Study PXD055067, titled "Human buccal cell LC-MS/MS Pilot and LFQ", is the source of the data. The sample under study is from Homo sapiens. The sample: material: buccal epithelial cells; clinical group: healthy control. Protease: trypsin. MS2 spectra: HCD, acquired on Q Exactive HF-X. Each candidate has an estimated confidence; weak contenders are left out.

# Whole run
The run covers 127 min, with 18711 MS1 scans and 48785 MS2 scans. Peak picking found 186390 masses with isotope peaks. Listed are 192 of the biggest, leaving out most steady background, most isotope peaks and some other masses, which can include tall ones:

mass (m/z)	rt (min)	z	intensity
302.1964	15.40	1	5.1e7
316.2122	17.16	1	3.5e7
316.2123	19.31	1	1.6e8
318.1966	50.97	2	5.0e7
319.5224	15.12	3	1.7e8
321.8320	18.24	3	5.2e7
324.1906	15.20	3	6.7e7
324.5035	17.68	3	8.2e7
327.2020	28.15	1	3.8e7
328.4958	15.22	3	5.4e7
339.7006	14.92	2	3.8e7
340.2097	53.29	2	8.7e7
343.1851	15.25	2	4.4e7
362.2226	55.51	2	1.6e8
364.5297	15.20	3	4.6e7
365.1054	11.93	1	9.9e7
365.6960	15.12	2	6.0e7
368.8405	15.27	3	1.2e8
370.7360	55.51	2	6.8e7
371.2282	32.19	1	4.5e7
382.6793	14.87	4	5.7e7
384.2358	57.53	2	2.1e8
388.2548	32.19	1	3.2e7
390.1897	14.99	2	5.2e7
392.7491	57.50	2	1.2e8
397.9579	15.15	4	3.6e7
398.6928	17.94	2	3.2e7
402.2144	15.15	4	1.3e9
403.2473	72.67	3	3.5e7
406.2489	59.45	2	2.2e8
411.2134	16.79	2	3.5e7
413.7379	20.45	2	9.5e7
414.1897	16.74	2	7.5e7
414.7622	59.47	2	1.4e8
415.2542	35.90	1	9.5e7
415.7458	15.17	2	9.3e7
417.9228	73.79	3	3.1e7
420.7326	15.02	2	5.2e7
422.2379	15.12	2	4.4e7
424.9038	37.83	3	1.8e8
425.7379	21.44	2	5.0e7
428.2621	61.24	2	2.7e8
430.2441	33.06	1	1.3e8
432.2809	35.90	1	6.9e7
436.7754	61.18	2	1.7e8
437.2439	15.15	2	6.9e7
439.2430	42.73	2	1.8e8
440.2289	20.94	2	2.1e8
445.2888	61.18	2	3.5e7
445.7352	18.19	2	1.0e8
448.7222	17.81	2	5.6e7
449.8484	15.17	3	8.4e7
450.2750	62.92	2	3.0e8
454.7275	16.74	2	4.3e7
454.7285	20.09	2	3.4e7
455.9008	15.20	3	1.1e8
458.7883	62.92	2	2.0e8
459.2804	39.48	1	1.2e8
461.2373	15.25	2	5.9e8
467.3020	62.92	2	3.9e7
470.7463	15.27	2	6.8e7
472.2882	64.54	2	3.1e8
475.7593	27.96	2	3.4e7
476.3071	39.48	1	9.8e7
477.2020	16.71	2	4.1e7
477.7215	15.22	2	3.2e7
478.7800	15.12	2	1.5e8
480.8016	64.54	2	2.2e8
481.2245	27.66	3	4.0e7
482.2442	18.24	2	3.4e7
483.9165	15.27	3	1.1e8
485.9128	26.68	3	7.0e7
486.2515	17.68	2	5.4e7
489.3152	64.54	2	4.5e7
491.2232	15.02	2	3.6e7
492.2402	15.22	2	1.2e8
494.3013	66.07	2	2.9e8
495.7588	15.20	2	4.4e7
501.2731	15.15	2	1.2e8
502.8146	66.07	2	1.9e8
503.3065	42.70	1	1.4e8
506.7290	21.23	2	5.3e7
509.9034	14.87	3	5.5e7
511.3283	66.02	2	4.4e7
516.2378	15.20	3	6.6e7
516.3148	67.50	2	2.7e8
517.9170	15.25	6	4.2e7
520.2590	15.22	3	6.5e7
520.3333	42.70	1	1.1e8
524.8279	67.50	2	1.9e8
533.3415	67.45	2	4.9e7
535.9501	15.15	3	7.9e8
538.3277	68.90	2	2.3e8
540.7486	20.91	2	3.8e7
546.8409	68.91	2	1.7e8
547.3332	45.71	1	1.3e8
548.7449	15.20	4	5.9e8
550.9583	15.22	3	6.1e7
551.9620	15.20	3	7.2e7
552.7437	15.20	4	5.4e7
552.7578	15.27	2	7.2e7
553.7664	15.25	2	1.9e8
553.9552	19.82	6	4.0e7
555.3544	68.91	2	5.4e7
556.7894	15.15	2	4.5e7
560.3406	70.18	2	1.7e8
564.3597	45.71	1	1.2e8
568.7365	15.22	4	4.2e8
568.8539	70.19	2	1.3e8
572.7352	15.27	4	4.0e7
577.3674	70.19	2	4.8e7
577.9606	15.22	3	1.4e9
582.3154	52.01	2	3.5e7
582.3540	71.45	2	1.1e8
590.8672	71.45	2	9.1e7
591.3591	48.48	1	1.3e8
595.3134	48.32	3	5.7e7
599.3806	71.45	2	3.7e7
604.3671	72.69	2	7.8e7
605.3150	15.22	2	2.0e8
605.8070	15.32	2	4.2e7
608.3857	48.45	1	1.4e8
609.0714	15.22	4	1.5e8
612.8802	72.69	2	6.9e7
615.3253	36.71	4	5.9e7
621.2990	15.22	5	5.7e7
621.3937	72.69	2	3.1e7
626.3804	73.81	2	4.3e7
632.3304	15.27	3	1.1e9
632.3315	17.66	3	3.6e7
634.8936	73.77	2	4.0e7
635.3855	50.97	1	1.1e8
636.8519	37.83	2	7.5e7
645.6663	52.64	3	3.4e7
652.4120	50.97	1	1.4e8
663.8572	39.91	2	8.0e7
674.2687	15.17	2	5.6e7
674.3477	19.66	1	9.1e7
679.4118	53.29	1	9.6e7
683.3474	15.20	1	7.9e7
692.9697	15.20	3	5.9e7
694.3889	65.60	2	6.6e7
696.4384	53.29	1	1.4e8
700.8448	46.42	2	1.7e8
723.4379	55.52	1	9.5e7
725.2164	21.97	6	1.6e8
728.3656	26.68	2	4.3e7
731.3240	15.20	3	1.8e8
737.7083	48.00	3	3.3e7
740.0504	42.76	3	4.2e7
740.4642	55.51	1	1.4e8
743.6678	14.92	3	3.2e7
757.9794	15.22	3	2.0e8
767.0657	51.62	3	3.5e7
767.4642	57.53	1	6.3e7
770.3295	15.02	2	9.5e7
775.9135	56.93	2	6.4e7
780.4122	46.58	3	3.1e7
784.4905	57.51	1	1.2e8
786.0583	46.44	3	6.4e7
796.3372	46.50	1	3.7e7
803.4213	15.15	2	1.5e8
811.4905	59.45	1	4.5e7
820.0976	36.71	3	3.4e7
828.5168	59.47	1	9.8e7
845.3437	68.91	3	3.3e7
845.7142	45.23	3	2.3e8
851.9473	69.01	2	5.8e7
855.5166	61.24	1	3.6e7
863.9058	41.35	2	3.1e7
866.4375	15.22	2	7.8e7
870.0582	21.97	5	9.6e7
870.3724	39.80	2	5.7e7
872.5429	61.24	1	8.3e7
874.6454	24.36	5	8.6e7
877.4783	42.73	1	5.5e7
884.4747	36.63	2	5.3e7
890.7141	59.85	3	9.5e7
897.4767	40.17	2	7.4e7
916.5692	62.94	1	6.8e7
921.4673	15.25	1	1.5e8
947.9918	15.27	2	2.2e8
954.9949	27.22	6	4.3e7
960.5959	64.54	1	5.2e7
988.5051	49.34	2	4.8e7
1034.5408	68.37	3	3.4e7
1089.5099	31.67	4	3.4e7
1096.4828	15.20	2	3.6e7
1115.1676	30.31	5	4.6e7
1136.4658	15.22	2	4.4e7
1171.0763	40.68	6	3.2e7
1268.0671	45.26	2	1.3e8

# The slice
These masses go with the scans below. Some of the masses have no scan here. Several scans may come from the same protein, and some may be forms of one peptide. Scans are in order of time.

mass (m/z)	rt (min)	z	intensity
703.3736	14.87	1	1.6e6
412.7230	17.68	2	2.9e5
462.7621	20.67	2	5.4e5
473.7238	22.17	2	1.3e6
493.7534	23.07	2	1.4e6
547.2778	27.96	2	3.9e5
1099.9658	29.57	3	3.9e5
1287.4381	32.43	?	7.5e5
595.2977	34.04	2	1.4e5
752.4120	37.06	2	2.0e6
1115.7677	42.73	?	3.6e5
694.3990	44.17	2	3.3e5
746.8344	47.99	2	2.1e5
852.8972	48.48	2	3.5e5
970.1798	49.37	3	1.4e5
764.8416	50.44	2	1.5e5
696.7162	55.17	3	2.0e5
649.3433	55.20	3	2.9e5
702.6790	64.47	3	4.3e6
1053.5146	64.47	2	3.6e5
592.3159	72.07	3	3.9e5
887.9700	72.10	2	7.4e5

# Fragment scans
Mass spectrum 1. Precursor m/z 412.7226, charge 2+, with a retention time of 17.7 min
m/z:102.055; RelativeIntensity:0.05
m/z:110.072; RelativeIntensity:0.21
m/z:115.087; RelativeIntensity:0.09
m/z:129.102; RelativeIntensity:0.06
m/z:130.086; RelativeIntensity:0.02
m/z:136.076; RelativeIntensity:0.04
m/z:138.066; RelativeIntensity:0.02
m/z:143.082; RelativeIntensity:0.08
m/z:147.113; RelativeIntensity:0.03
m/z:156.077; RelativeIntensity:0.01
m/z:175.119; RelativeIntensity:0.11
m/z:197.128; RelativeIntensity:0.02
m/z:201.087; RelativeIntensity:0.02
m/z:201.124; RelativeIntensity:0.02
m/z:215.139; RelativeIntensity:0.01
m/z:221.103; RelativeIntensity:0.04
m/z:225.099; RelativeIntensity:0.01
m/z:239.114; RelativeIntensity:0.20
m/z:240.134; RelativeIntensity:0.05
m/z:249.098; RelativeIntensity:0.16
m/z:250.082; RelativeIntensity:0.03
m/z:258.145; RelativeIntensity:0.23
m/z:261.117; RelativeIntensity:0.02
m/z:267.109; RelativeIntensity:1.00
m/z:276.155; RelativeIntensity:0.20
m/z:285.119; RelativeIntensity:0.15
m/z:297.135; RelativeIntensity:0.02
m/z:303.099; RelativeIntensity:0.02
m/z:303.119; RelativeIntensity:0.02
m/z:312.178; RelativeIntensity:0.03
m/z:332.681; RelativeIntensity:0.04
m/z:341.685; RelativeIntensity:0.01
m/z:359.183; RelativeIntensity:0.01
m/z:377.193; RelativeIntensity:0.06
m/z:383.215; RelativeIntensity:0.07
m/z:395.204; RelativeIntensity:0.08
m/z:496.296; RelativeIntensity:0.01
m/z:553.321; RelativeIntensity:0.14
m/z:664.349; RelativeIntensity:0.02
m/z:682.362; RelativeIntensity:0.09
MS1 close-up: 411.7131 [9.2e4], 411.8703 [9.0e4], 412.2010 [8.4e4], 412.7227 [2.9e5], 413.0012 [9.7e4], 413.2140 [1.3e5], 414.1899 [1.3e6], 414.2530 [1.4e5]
Annotation: 175.119 y1 +R, 312.178 y2 +H, 383.215 y3 +A, 496.296 y4 +L, 553.321 y5 +G, 682.362 y6 +E, 341.685 y6++, 143.082 b2 +AA, 664.349 y6-H2O, 332.681 y6-H2O++, 115.087 a2, 102.055 imm E, 110.072 imm H
Possible peptides:
  AAEGLAHR, probability 99%
From: Protein FAM25A (FAM25A, B3EWG3)

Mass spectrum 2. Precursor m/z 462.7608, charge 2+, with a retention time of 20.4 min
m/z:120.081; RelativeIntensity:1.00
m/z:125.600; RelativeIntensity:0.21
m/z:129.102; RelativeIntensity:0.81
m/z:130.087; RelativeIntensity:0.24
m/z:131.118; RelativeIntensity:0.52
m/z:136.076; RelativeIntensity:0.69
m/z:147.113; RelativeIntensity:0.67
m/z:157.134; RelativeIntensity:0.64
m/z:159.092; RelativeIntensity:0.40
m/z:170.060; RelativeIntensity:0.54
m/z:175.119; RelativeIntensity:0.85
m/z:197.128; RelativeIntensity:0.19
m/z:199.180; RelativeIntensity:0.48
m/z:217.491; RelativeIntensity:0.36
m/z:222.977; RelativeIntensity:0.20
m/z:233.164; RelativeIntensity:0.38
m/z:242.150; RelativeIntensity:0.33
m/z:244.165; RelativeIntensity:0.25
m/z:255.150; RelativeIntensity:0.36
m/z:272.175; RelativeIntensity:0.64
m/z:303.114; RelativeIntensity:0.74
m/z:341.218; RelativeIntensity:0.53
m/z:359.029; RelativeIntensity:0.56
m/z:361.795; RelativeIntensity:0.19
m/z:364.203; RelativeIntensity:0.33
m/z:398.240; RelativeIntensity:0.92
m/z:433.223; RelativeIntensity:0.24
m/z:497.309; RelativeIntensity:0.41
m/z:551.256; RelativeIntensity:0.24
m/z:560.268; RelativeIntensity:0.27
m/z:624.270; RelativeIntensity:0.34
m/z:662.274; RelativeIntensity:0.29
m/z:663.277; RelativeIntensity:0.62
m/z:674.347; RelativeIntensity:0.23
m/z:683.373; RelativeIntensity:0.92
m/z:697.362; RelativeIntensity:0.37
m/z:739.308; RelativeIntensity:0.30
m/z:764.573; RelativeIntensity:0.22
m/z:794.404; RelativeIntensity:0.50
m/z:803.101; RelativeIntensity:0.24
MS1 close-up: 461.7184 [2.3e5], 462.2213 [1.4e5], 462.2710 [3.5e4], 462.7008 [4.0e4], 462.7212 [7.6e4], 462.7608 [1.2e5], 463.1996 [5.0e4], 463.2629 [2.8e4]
Annotation: 147.113 y1 +K, 244.165 y2 +P, 341.218 y3 +P, 398.240 y4 +G, 497.309 y5 +V, 683.373 y7 +DA, 242.150 b2 +LQ, 129.102 y1-H2O, 130.087 y1-NH3, 794.404 y8-NH3
Possible peptides:
  LQDAVGPPK, probability 99%
From: Transmembrane protease serine 11E (TMPRSS11E, Q9UL52) (or a close relative)

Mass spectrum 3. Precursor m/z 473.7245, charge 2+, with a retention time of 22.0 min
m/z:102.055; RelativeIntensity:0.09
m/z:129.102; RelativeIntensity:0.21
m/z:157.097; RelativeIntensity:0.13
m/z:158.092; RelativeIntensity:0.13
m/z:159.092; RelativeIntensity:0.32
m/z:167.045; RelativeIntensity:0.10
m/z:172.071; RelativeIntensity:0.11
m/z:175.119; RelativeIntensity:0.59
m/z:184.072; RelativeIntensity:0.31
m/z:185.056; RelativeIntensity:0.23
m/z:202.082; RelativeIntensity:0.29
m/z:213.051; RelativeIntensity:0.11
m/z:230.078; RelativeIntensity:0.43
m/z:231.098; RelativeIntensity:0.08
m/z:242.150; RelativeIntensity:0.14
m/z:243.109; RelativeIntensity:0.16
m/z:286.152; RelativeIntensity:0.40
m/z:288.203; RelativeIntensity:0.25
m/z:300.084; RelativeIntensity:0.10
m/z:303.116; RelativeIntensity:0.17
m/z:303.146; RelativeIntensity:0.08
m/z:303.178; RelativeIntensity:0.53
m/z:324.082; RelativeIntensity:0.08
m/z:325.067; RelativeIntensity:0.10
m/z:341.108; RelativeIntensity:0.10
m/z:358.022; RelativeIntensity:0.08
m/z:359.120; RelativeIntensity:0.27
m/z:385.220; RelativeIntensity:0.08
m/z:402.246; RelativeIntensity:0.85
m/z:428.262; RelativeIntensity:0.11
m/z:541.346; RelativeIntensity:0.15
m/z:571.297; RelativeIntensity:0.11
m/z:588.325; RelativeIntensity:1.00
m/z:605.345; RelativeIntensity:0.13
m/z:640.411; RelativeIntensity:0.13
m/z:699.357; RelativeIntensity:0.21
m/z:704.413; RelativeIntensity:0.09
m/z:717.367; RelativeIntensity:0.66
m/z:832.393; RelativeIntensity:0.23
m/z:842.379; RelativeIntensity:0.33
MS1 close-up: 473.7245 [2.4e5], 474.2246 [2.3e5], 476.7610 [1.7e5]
Annotation: 175.119 y1 +R, 303.178 y2 +Q, 402.246 y3 +V, 588.325 y4 +W, 717.367 y5 +E, 832.393 y6 +D, 230.078 b2 +ND, 359.120 b3 +E, 158.092 y1-NH3, 286.152 y2-NH3, 385.220 y3-NH3, 571.297 y4-NH3, 699.357 y5-H2O, 213.051 b2-NH3, 341.108 b3-H2O, 202.082 a2, 102.055 imm E, 159.092 imm W
Possible peptides:
  NDEWVQR, probability 99%
From: Cystatin-S (CST4, P01036) (or a close relative)

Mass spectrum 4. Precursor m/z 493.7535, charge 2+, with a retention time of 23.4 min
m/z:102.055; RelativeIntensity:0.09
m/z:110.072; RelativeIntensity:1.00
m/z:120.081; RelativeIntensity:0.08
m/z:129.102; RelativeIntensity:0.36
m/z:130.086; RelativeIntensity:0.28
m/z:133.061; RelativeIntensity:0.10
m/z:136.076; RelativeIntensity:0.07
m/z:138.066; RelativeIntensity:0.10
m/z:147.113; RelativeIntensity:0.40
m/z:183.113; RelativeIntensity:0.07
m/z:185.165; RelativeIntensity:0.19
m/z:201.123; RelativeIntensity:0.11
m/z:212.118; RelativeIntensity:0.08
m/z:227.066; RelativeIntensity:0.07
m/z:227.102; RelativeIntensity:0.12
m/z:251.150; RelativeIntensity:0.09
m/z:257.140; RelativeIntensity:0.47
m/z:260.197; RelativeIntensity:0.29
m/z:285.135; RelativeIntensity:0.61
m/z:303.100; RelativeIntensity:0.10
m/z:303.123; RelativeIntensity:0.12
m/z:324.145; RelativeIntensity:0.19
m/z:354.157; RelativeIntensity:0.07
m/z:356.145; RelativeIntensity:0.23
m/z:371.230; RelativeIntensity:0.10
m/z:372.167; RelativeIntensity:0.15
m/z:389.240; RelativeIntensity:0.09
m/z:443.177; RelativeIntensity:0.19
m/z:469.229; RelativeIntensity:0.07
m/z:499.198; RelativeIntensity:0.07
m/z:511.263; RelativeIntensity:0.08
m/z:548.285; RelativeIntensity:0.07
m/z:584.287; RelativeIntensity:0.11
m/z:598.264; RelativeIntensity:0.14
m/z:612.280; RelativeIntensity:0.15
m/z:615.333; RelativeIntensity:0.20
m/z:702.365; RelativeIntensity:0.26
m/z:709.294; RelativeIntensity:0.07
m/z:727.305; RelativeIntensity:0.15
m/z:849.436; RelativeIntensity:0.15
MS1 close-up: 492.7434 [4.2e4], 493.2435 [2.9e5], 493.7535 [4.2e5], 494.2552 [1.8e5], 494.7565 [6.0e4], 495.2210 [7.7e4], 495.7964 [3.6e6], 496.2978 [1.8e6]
Annotation: 147.113 y1 +K, 260.197 y2 +L, 389.240 y3 +E, 615.333 y5 +PE, 702.365 y6 +S, 849.436 y7 +F, 285.135 b2 +HF, 372.167 b3 +S, 598.264 b5 +PE, 727.305 b6 +E, 129.102 y1-H2O, 130.086 y1-NH3, 371.230 y3-H2O, 354.157 b3-H2O, 709.294 b6-H2O, 257.140 a2, 227.102 internal-PE, 356.145 internal-PEE, 443.177 internal-SPEE, 469.229 internal-PEEL, 102.055 imm E, 110.072 imm H, 120.081 imm F
Possible peptides:
  HFSPEELK, probability 99%
From: Alpha-crystallin B chain (CRYAB, P02511)

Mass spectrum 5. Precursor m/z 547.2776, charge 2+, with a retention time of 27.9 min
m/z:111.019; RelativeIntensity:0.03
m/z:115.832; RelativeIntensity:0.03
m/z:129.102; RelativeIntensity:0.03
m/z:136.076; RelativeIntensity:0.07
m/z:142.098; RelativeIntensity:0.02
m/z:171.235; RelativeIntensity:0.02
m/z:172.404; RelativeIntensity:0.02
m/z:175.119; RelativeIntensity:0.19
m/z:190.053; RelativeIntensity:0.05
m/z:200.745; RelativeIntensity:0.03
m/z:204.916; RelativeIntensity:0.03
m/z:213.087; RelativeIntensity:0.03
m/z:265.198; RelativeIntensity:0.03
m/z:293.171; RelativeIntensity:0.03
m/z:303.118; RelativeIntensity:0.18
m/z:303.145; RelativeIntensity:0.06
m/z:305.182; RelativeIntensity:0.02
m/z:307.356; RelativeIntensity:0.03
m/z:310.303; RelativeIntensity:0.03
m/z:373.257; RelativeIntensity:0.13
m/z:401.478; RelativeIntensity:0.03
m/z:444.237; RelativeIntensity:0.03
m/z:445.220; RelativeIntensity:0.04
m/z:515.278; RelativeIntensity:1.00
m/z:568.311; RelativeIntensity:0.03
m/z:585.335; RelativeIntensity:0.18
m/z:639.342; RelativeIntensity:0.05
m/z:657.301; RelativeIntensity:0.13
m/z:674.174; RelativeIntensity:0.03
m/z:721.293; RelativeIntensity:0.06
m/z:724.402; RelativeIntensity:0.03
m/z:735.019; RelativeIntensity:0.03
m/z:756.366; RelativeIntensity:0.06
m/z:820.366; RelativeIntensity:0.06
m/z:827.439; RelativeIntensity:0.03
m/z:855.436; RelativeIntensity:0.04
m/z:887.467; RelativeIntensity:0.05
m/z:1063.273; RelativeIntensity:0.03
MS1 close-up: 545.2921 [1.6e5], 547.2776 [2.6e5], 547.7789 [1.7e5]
Annotation: 175.119 y1 +R, 373.257 y3 +VV, 585.335 y5 +PD, 293.171 y5++, 190.053 b1 +[Acetyl]-M[Oxidation], 721.293 b5, 820.366 b6 +V, 568.311 y5-NH3, 724.402 y6-NH3, 887.467 y7-NH3, 444.237 y7-NH3++, 445.220 b3-CH4SO, 657.301 b5-CH4SO, 756.366 b6-CH4SO, 855.436 b7-CH4SO, 515.278 prec-CH4SO++, 136.076 imm Y
Possible peptides:
  [Acetyl]-M[Oxidation]YRPDVVR, probability 99%
From: Transmembrane protease serine 11E (TMPRSS11E, Q9UL52)

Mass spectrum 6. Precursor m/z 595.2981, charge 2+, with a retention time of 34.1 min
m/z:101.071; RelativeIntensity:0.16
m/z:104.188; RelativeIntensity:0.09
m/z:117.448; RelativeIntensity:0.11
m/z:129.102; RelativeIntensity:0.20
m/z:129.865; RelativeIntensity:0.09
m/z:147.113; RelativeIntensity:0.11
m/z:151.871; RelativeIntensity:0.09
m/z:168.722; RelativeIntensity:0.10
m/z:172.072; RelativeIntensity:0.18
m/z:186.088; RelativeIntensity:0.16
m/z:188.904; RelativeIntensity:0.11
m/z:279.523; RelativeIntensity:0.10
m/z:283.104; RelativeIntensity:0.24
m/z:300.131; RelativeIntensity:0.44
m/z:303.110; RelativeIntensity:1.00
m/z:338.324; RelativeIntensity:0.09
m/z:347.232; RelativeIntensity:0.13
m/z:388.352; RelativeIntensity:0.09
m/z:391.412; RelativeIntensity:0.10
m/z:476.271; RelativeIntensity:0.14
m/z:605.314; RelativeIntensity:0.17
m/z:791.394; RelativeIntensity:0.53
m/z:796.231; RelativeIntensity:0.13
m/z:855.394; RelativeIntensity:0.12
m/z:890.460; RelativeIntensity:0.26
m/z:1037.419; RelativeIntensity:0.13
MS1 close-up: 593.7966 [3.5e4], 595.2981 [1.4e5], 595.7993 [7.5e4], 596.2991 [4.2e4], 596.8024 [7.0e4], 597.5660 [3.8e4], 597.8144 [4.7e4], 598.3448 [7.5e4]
Annotation: 147.113 y1 +K, 347.232 y3 +SL, 476.271 y4 +E, 605.314 y5 +E, 791.394 y6 +W, 890.460 y7 +V, 172.072 b2 +NG, 300.131 b3 +Q, 129.102 y1-H2O, 283.104 b3-NH3, 186.088 internal-GQ, 101.071 imm Q
Possible peptides:
  NGQVWEESLK, probability 99%
From: Lactoperoxidase (LPO, P22079)

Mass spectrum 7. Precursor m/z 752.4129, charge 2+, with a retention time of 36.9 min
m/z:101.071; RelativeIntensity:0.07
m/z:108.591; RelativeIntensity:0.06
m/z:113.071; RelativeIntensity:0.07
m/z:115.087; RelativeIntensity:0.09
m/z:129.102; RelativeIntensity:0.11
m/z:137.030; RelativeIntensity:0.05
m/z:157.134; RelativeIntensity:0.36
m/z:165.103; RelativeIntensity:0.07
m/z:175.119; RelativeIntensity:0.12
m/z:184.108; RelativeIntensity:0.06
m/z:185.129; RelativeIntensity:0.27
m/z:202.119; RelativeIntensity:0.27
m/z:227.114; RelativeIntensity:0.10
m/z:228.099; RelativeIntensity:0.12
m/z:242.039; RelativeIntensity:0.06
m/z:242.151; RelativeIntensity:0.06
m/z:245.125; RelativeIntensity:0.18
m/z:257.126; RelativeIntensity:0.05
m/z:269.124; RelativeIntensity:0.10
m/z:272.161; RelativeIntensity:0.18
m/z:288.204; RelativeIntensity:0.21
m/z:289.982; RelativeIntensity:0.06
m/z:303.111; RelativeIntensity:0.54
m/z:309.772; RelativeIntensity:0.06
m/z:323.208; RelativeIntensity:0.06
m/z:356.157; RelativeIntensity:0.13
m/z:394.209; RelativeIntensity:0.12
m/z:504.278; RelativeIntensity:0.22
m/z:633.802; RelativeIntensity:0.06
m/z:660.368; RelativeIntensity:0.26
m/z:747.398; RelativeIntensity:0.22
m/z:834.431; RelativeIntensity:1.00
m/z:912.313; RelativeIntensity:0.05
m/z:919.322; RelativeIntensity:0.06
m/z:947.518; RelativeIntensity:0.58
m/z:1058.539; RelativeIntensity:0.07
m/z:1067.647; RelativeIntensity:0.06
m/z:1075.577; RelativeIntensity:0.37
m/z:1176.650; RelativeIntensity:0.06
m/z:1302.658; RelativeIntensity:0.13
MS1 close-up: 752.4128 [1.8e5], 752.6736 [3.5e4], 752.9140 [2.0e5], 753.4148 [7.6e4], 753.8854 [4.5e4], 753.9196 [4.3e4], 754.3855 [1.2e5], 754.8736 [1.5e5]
Annotation: 175.119 y1 +R, 288.204 y2 +I, 504.278 y4 +SE, 660.368 y6 +GV, 747.398 y7 +S, 834.431 y8 +S, 947.518 y9 +L, 185.129 b2 +AL, 272.161 b3 +S, 1302.658 y12-NH3, 157.134 a2
Possible peptides:
  ALSRQ[Deamidated]LSSGVSEIR, probability 50%
  ALSRQLSSGVSEIR with an M+1 precursor, probability 40%
From: Heat shock protein beta-1 (HSPB1, P04792)

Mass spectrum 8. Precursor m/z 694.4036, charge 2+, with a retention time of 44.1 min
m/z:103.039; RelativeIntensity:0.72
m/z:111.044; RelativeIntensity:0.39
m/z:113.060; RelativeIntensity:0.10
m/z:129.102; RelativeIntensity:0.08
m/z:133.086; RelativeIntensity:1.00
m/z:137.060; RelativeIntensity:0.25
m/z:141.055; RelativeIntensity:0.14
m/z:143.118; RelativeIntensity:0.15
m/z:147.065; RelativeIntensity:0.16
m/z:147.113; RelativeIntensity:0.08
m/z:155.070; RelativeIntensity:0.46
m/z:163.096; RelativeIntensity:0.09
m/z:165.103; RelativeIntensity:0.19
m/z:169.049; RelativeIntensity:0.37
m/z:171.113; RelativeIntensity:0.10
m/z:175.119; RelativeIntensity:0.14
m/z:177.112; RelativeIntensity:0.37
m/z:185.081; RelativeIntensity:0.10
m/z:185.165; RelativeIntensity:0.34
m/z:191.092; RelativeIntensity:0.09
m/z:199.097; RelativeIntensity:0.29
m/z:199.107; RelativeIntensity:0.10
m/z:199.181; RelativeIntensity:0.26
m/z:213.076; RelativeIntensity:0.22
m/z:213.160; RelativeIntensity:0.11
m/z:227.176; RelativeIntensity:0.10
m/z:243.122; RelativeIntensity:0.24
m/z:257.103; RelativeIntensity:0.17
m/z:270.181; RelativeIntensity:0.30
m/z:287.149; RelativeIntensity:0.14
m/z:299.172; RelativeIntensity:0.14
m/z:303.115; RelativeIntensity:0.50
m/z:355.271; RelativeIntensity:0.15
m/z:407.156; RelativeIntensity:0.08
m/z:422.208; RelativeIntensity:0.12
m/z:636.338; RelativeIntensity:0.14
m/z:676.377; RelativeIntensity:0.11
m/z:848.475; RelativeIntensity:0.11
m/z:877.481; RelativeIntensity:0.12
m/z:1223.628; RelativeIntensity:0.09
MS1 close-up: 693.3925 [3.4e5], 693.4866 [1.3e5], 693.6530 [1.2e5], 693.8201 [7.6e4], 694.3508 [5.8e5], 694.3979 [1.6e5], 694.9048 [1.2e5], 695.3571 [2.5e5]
Annotation: 147.113 y1 +K, 422.208 y3 +M[Oxidation]Q, 636.338 y5 +TL, 877.481 y7 +IQ, 213.160 b2 +LV, 270.181 b3 +G, 129.102 y1-H2O, 185.165 a2
Possible peptides:
  LVGIQIQTLM[Oxidation]QK, probability 90%
From: Transcobalamin-1 (TCN1, P20061)

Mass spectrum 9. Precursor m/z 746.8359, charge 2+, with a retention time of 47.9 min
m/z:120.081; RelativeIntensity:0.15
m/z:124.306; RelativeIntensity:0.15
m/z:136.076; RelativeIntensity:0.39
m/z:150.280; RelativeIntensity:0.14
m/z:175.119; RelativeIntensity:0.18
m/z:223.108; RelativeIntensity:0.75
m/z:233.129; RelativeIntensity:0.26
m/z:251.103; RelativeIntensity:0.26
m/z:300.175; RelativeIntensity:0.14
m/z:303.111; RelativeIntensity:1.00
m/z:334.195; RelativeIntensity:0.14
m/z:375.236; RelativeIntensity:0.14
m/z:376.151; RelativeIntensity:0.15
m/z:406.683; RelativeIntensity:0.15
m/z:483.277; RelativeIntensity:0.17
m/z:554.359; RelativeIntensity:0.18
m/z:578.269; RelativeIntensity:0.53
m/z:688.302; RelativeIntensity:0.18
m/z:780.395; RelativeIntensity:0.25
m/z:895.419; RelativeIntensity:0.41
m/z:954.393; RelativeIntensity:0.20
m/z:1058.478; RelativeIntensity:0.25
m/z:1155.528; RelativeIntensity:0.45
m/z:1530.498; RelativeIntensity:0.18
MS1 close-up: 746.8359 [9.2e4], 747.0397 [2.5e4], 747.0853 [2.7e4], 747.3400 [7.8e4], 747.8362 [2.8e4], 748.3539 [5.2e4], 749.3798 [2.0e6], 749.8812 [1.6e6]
Annotation: 175.119 y1 +R, 375.236 y3 +SI, 780.395 y6 +M[Dioxidation]LE, 895.419 y7 +D, 1058.478 y8 +Y, 1155.528 y9 +P, 578.269 y9++, 251.103 b2 +SY, 223.108 a2, 376.151 internal-PYD, 136.076 imm Y
Possible peptides:
  SYSPYDM[Dioxidation]LESIR, probability 85%
From: Annexin A2 (ANXA2, P07355) (or a close relative)

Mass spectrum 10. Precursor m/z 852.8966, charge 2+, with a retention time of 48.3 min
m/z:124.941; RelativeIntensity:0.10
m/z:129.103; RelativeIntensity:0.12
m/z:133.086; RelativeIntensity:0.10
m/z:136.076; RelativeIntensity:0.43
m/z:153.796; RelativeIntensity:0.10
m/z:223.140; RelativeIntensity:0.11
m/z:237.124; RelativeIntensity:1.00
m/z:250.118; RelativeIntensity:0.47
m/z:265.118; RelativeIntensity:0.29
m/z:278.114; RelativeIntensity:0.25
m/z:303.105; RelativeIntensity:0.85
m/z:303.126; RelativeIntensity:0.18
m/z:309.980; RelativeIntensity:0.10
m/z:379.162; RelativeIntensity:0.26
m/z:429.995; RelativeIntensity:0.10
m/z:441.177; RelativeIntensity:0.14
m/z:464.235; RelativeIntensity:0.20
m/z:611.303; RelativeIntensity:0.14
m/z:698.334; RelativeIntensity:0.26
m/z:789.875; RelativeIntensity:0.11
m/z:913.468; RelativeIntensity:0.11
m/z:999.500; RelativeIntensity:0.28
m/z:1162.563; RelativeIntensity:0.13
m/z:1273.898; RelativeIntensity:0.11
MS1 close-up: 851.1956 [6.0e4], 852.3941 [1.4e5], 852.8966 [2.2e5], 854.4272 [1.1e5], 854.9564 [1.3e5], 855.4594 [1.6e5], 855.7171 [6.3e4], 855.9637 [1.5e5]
Annotation: 464.235 y4, 611.303 y5 +F, 698.334 y6 +S, 999.500 y9 +STL, 1162.563 y10 +Y, 265.118 b2 +TY, 379.162 b3 +N, 129.103 y1-H2O, 237.124 a2, 250.118 internal-YN-CO, 278.114 internal-YN, 441.177 internal-YNY, 136.076 imm Y
Possible peptides:
  TYNYYSTLSFTTDK with an M+1 precursor, probability 99%
From: Transmembrane protease serine 11E (TMPRSS11E, Q9UL52)

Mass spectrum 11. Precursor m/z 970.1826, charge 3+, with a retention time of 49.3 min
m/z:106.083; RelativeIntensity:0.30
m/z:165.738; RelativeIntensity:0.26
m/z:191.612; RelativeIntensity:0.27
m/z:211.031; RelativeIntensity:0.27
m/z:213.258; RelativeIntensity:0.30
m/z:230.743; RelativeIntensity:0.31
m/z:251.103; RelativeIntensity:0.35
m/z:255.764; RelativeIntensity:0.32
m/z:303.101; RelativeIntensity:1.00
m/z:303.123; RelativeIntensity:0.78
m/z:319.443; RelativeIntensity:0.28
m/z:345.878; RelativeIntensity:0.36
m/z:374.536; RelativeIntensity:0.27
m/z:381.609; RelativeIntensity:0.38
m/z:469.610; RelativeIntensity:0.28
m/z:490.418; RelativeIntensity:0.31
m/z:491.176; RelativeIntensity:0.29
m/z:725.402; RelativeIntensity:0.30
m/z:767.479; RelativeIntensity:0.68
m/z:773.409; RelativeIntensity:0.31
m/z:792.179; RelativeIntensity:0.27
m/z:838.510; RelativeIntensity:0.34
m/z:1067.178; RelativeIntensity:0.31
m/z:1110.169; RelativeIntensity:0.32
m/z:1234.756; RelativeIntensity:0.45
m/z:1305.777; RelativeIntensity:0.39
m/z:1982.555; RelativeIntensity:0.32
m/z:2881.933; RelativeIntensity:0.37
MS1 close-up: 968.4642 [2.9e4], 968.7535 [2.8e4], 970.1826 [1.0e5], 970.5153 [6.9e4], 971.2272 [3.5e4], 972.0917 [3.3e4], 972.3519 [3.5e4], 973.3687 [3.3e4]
Annotation: 767.479 y7, 838.510 y8 +A, 1234.756 y12, 1305.777 y13 +A, 491.176 b4, 251.103 a2
Possible peptides:
  DYDPVAARQGQ[Deamidated]ETAVAPSLVAPALNKPK with an M+1 precursor, probability 25%
  DYDPVAARQ[Deamidated]GQETAVAPSLVAPALNKPK with an M+1 precursor, probability 20%
  DYDPVAARQGQETAVAPSLVAPALNKPK with an M+2 precursor, probability 10%
From: Microtubule-associated protein RP/EB family member 1 (MAPRE1, Q15691), if the peptide is right

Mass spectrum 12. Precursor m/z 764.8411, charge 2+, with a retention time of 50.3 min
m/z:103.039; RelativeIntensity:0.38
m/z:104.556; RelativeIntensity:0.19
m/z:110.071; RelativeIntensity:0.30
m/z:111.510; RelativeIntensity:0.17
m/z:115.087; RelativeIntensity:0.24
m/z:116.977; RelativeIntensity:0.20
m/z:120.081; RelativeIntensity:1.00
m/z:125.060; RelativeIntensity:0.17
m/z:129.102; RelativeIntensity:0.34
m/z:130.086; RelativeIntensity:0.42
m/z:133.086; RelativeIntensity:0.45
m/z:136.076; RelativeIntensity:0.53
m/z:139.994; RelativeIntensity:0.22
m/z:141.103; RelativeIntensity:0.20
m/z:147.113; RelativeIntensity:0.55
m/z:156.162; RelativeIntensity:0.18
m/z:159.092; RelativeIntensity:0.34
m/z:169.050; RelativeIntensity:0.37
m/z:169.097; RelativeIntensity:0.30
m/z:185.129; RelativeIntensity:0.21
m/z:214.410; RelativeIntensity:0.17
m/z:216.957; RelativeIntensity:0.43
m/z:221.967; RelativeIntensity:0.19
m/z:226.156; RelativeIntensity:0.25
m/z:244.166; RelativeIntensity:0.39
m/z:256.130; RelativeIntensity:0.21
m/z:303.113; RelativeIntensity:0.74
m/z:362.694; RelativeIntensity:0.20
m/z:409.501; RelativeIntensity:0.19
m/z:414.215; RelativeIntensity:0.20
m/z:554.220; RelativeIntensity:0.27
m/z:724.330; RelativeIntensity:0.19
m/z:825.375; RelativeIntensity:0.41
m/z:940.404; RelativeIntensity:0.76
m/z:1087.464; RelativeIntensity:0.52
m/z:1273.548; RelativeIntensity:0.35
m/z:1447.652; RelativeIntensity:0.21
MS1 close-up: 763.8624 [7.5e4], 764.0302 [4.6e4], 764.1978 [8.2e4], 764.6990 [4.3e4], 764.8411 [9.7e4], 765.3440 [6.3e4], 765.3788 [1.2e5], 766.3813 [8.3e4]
Annotation: 554.220 y4, 724.330 y6 +GL, 825.375 y7 +T, 940.404 y8 +D, 1087.464 y9 +F, 1273.548 y10 +W, 169.097 b2 +AP, 256.130 b3 +S, 141.103 a2, 120.081 imm F, 159.092 imm W
Possible peptides:
  APSWFDTGLSEM[Dioxidation]R, probability 85%
From: Alpha-crystallin B chain (CRYAB, P02511)

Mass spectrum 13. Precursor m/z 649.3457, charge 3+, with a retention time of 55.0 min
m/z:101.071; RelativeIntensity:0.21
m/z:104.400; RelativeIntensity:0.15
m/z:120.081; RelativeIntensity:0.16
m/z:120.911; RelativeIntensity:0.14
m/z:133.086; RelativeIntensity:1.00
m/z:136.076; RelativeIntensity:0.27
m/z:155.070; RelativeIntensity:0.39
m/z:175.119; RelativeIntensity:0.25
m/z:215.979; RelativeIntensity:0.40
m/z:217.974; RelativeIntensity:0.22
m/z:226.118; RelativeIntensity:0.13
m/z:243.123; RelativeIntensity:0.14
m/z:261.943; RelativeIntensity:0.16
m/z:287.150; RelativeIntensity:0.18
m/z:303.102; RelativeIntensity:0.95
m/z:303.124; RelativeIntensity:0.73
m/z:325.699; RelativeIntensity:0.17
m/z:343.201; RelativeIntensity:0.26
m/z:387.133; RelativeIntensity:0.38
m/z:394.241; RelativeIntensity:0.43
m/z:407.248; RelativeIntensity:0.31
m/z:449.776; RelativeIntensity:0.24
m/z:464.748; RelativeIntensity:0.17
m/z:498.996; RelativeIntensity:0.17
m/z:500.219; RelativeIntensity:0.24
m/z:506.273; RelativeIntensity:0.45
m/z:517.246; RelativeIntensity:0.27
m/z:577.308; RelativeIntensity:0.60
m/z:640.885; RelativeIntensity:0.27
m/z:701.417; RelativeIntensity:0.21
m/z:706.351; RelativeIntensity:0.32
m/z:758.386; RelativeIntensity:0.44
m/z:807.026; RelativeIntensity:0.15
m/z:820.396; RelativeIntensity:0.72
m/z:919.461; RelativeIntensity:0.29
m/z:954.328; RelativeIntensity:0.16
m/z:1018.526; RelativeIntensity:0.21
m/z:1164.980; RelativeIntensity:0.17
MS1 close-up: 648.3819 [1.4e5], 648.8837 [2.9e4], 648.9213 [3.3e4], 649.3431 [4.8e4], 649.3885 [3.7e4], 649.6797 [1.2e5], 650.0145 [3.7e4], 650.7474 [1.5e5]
Annotation: 175.119 y1 +R, 506.273 y4 +PFS, 577.308 y5 +A, 706.351 y6 +E, 820.396 y7 +N, 919.461 y8 +V, 1018.526 y9 +V, 517.246 b4, 758.386 b6 +LQ, 387.133 b3-NH3, 500.219 b4-NH3, 101.071 a1, 120.081 imm F
Possible peptides:
  QQM[Oxidation]ILQIGVVNEAPFSR, probability 99%
From: Desmocollin-2 (DSC2, Q02487)

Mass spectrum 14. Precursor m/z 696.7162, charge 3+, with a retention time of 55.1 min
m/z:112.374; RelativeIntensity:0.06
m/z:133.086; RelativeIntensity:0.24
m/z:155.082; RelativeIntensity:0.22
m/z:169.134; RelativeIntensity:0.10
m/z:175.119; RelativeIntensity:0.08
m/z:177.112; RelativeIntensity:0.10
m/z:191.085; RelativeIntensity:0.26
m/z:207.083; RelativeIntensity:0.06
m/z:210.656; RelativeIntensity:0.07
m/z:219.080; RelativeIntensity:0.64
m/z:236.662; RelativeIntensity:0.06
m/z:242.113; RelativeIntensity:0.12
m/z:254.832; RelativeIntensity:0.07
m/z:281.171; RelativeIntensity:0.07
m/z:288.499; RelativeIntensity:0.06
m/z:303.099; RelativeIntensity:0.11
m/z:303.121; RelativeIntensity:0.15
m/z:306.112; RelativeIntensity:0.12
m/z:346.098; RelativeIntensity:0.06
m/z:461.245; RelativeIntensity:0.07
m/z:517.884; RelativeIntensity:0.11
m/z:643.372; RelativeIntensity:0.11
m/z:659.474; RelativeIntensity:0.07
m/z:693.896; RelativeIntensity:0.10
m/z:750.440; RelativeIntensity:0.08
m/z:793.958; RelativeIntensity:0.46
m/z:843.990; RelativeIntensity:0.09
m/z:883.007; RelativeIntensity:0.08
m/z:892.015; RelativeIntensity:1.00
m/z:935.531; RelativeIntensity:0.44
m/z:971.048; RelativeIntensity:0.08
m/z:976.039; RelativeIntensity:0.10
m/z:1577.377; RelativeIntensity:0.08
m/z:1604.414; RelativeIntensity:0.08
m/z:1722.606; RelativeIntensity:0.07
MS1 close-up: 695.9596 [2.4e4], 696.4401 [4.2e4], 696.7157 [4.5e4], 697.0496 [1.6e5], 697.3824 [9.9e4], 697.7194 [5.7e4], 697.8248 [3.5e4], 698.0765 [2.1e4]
Annotation: 175.119 y1 +R, 643.372 y11++, 693.896 y12++ +T, 750.440 y13++ +I, 793.958 y14++ +S, 892.015 y16++ +PV, 935.531 y17++ +S, 971.048 y18++ +A, 219.080 b2 +M[Oxidation]A, 306.112 b3 +S, 883.007 y16-H2O++, 155.082 b2-CH4SO, 242.113 b3-CH4SO, 191.085 a2
Possible peptides:
  M[Oxidation]ASPVSITWAVRPLTLSSR, probability 90%
From: Kallikrein-11 (KLK11, Q9UBX7)

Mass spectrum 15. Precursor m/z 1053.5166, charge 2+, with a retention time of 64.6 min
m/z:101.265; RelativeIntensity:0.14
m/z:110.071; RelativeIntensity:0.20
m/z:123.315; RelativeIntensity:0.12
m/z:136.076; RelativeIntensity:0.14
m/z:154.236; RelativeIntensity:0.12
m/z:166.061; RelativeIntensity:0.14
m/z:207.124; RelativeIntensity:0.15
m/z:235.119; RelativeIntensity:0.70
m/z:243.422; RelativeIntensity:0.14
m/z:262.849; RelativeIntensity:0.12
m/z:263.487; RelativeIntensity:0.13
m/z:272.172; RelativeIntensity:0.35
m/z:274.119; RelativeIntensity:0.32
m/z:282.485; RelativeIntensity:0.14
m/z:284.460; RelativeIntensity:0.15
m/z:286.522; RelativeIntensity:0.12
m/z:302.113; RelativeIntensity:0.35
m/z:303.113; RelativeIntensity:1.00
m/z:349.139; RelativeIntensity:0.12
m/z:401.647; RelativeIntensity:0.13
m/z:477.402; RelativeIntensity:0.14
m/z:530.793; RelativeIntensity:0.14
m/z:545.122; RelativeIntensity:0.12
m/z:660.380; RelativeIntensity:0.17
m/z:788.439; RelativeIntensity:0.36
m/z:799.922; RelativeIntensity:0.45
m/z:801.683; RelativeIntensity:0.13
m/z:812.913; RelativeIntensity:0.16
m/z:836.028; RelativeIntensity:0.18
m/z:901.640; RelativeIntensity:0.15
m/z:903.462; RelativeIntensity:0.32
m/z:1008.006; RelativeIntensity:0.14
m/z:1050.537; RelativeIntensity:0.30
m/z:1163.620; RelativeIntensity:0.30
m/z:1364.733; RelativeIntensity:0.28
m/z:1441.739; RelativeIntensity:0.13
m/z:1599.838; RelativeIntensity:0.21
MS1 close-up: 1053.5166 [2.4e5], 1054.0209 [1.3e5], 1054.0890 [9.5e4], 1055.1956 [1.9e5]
Annotation: 272.172 y2 +PR, 660.380 y6, 788.439 y7 +Q, 903.462 y8 +D, 1050.537 y9 +F, 1163.620 y10 +L, 302.113 b2 +DW, 274.119 a2, 110.071 imm H, 136.076 imm Y
Possible peptides:
  DWYPHSRLFDQAFGLPR with an M+1 precursor, probability 90%
From: Heat shock protein beta-1 (HSPB1, P04792)

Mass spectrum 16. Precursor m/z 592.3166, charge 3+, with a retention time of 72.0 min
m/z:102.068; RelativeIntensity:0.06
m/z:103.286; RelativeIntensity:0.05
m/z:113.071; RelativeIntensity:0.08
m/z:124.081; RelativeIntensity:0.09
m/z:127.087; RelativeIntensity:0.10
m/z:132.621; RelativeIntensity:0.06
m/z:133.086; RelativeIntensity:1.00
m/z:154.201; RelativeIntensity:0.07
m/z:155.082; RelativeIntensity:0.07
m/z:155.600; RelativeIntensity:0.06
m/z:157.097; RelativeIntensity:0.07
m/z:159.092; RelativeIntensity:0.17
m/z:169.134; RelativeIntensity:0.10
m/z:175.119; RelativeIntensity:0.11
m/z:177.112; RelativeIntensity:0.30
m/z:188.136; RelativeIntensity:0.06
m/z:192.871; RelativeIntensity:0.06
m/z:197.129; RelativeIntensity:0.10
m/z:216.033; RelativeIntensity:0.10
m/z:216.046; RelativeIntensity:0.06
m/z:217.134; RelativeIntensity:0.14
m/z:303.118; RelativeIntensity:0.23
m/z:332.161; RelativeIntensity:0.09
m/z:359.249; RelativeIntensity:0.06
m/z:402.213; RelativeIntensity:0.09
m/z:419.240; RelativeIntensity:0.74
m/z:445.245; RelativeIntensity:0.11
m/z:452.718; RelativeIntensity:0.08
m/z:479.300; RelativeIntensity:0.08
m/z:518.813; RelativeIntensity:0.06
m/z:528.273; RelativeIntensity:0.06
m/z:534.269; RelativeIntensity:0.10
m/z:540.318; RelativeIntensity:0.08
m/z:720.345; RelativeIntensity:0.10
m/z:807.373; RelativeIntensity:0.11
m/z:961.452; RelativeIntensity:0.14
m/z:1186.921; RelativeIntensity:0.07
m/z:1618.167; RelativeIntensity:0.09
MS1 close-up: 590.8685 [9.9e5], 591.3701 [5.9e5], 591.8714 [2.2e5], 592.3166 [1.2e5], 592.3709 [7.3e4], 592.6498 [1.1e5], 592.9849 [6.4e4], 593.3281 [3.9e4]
Annotation: 175.119 y1 +R, 419.240 y3 +PF, 534.269 y4 +D, 720.345 y5 +W, 807.373 y6 +S, 452.718 y7++ +P, 961.452 y8 +G, 197.129 b2 +VP, 402.213 y3-NH3, 169.134 a2, 332.161 internal-PFS, 445.245 internal-PFSL, 159.092 imm W
Possible peptides:
  VPFSLLRGPSWDPFR with an M+1 precursor, probability 90%
From: Heat shock protein beta-1 (HSPB1, P04792)

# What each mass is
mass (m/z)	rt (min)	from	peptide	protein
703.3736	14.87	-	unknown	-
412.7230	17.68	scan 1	AAEGLAHR	FAM25A
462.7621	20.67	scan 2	LQDAVGPPK	TMPRSS11E (or a close relative)
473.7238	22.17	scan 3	NDEWVQR	CST4 (or a close relative)
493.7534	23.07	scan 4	HFSPEELK	CRYAB
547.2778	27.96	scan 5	[Acetyl]-M[Oxidation]YRPDVVR	TMPRSS11E
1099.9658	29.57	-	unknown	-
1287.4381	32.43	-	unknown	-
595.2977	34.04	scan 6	NGQVWEESLK	LPO
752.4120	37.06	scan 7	ALSRQ[Deamidated]LSSGVSEIR (uncertain)	HSPB1
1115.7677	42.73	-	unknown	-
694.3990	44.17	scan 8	LVGIQIQTLM[Oxidation]QK	TCN1
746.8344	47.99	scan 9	SYSPYDM[Dioxidation]LESIR	ANXA2 (or a close relative)
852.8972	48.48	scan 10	TYNYYSTLSFTTDK with an M+1 precursor	TMPRSS11E
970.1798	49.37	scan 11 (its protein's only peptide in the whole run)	DYDPVAARQGQ[Deamidated]ETAVAPSLVAPALNKPK with an M+1 precursor (only a guess)	MAPRE1, if the peptide is right (rests on one peptide)
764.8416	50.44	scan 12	APSWFDTGLSEM[Dioxidation]R	CRYAB
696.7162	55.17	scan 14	M[Oxidation]ASPVSITWAVRPLTLSSR	KLK11
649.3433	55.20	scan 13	QQM[Oxidation]ILQIGVVNEAPFSR	DSC2
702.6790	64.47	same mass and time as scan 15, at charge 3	DWYPHSRLFDQAFGLPR with an M+1 precursor	HSPB1
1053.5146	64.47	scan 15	DWYPHSRLFDQAFGLPR with an M+1 precursor	HSPB1
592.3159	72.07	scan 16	VPFSLLRGPSWDPFR with an M+1 precursor	HSPB1
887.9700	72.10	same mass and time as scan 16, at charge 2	VPFSLLRGPSWDPFR with an M+1 precursor	HSPB1

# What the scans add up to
- Scans 2, 5 and 10: 3 peptides of Transmembrane protease serine 11E (TMPRSS11E, Q9UL52). These scans cover residues 2-9, 50-63 and 146-154 of its 423 residues. 1 of the peptides could also come from a close relative.
- Scans 4 and 12: 2 peptides of Alpha-crystallin B chain (CRYAB, P02511). These scans cover residues 57-69 and 83-90 of its 175 residues.
- Scans 7, 15 and 16: 3 peptides of Heat shock protein beta-1 (HSPB1, P04792). These scans cover residues 6-37 and 76-89 of its 205 residues.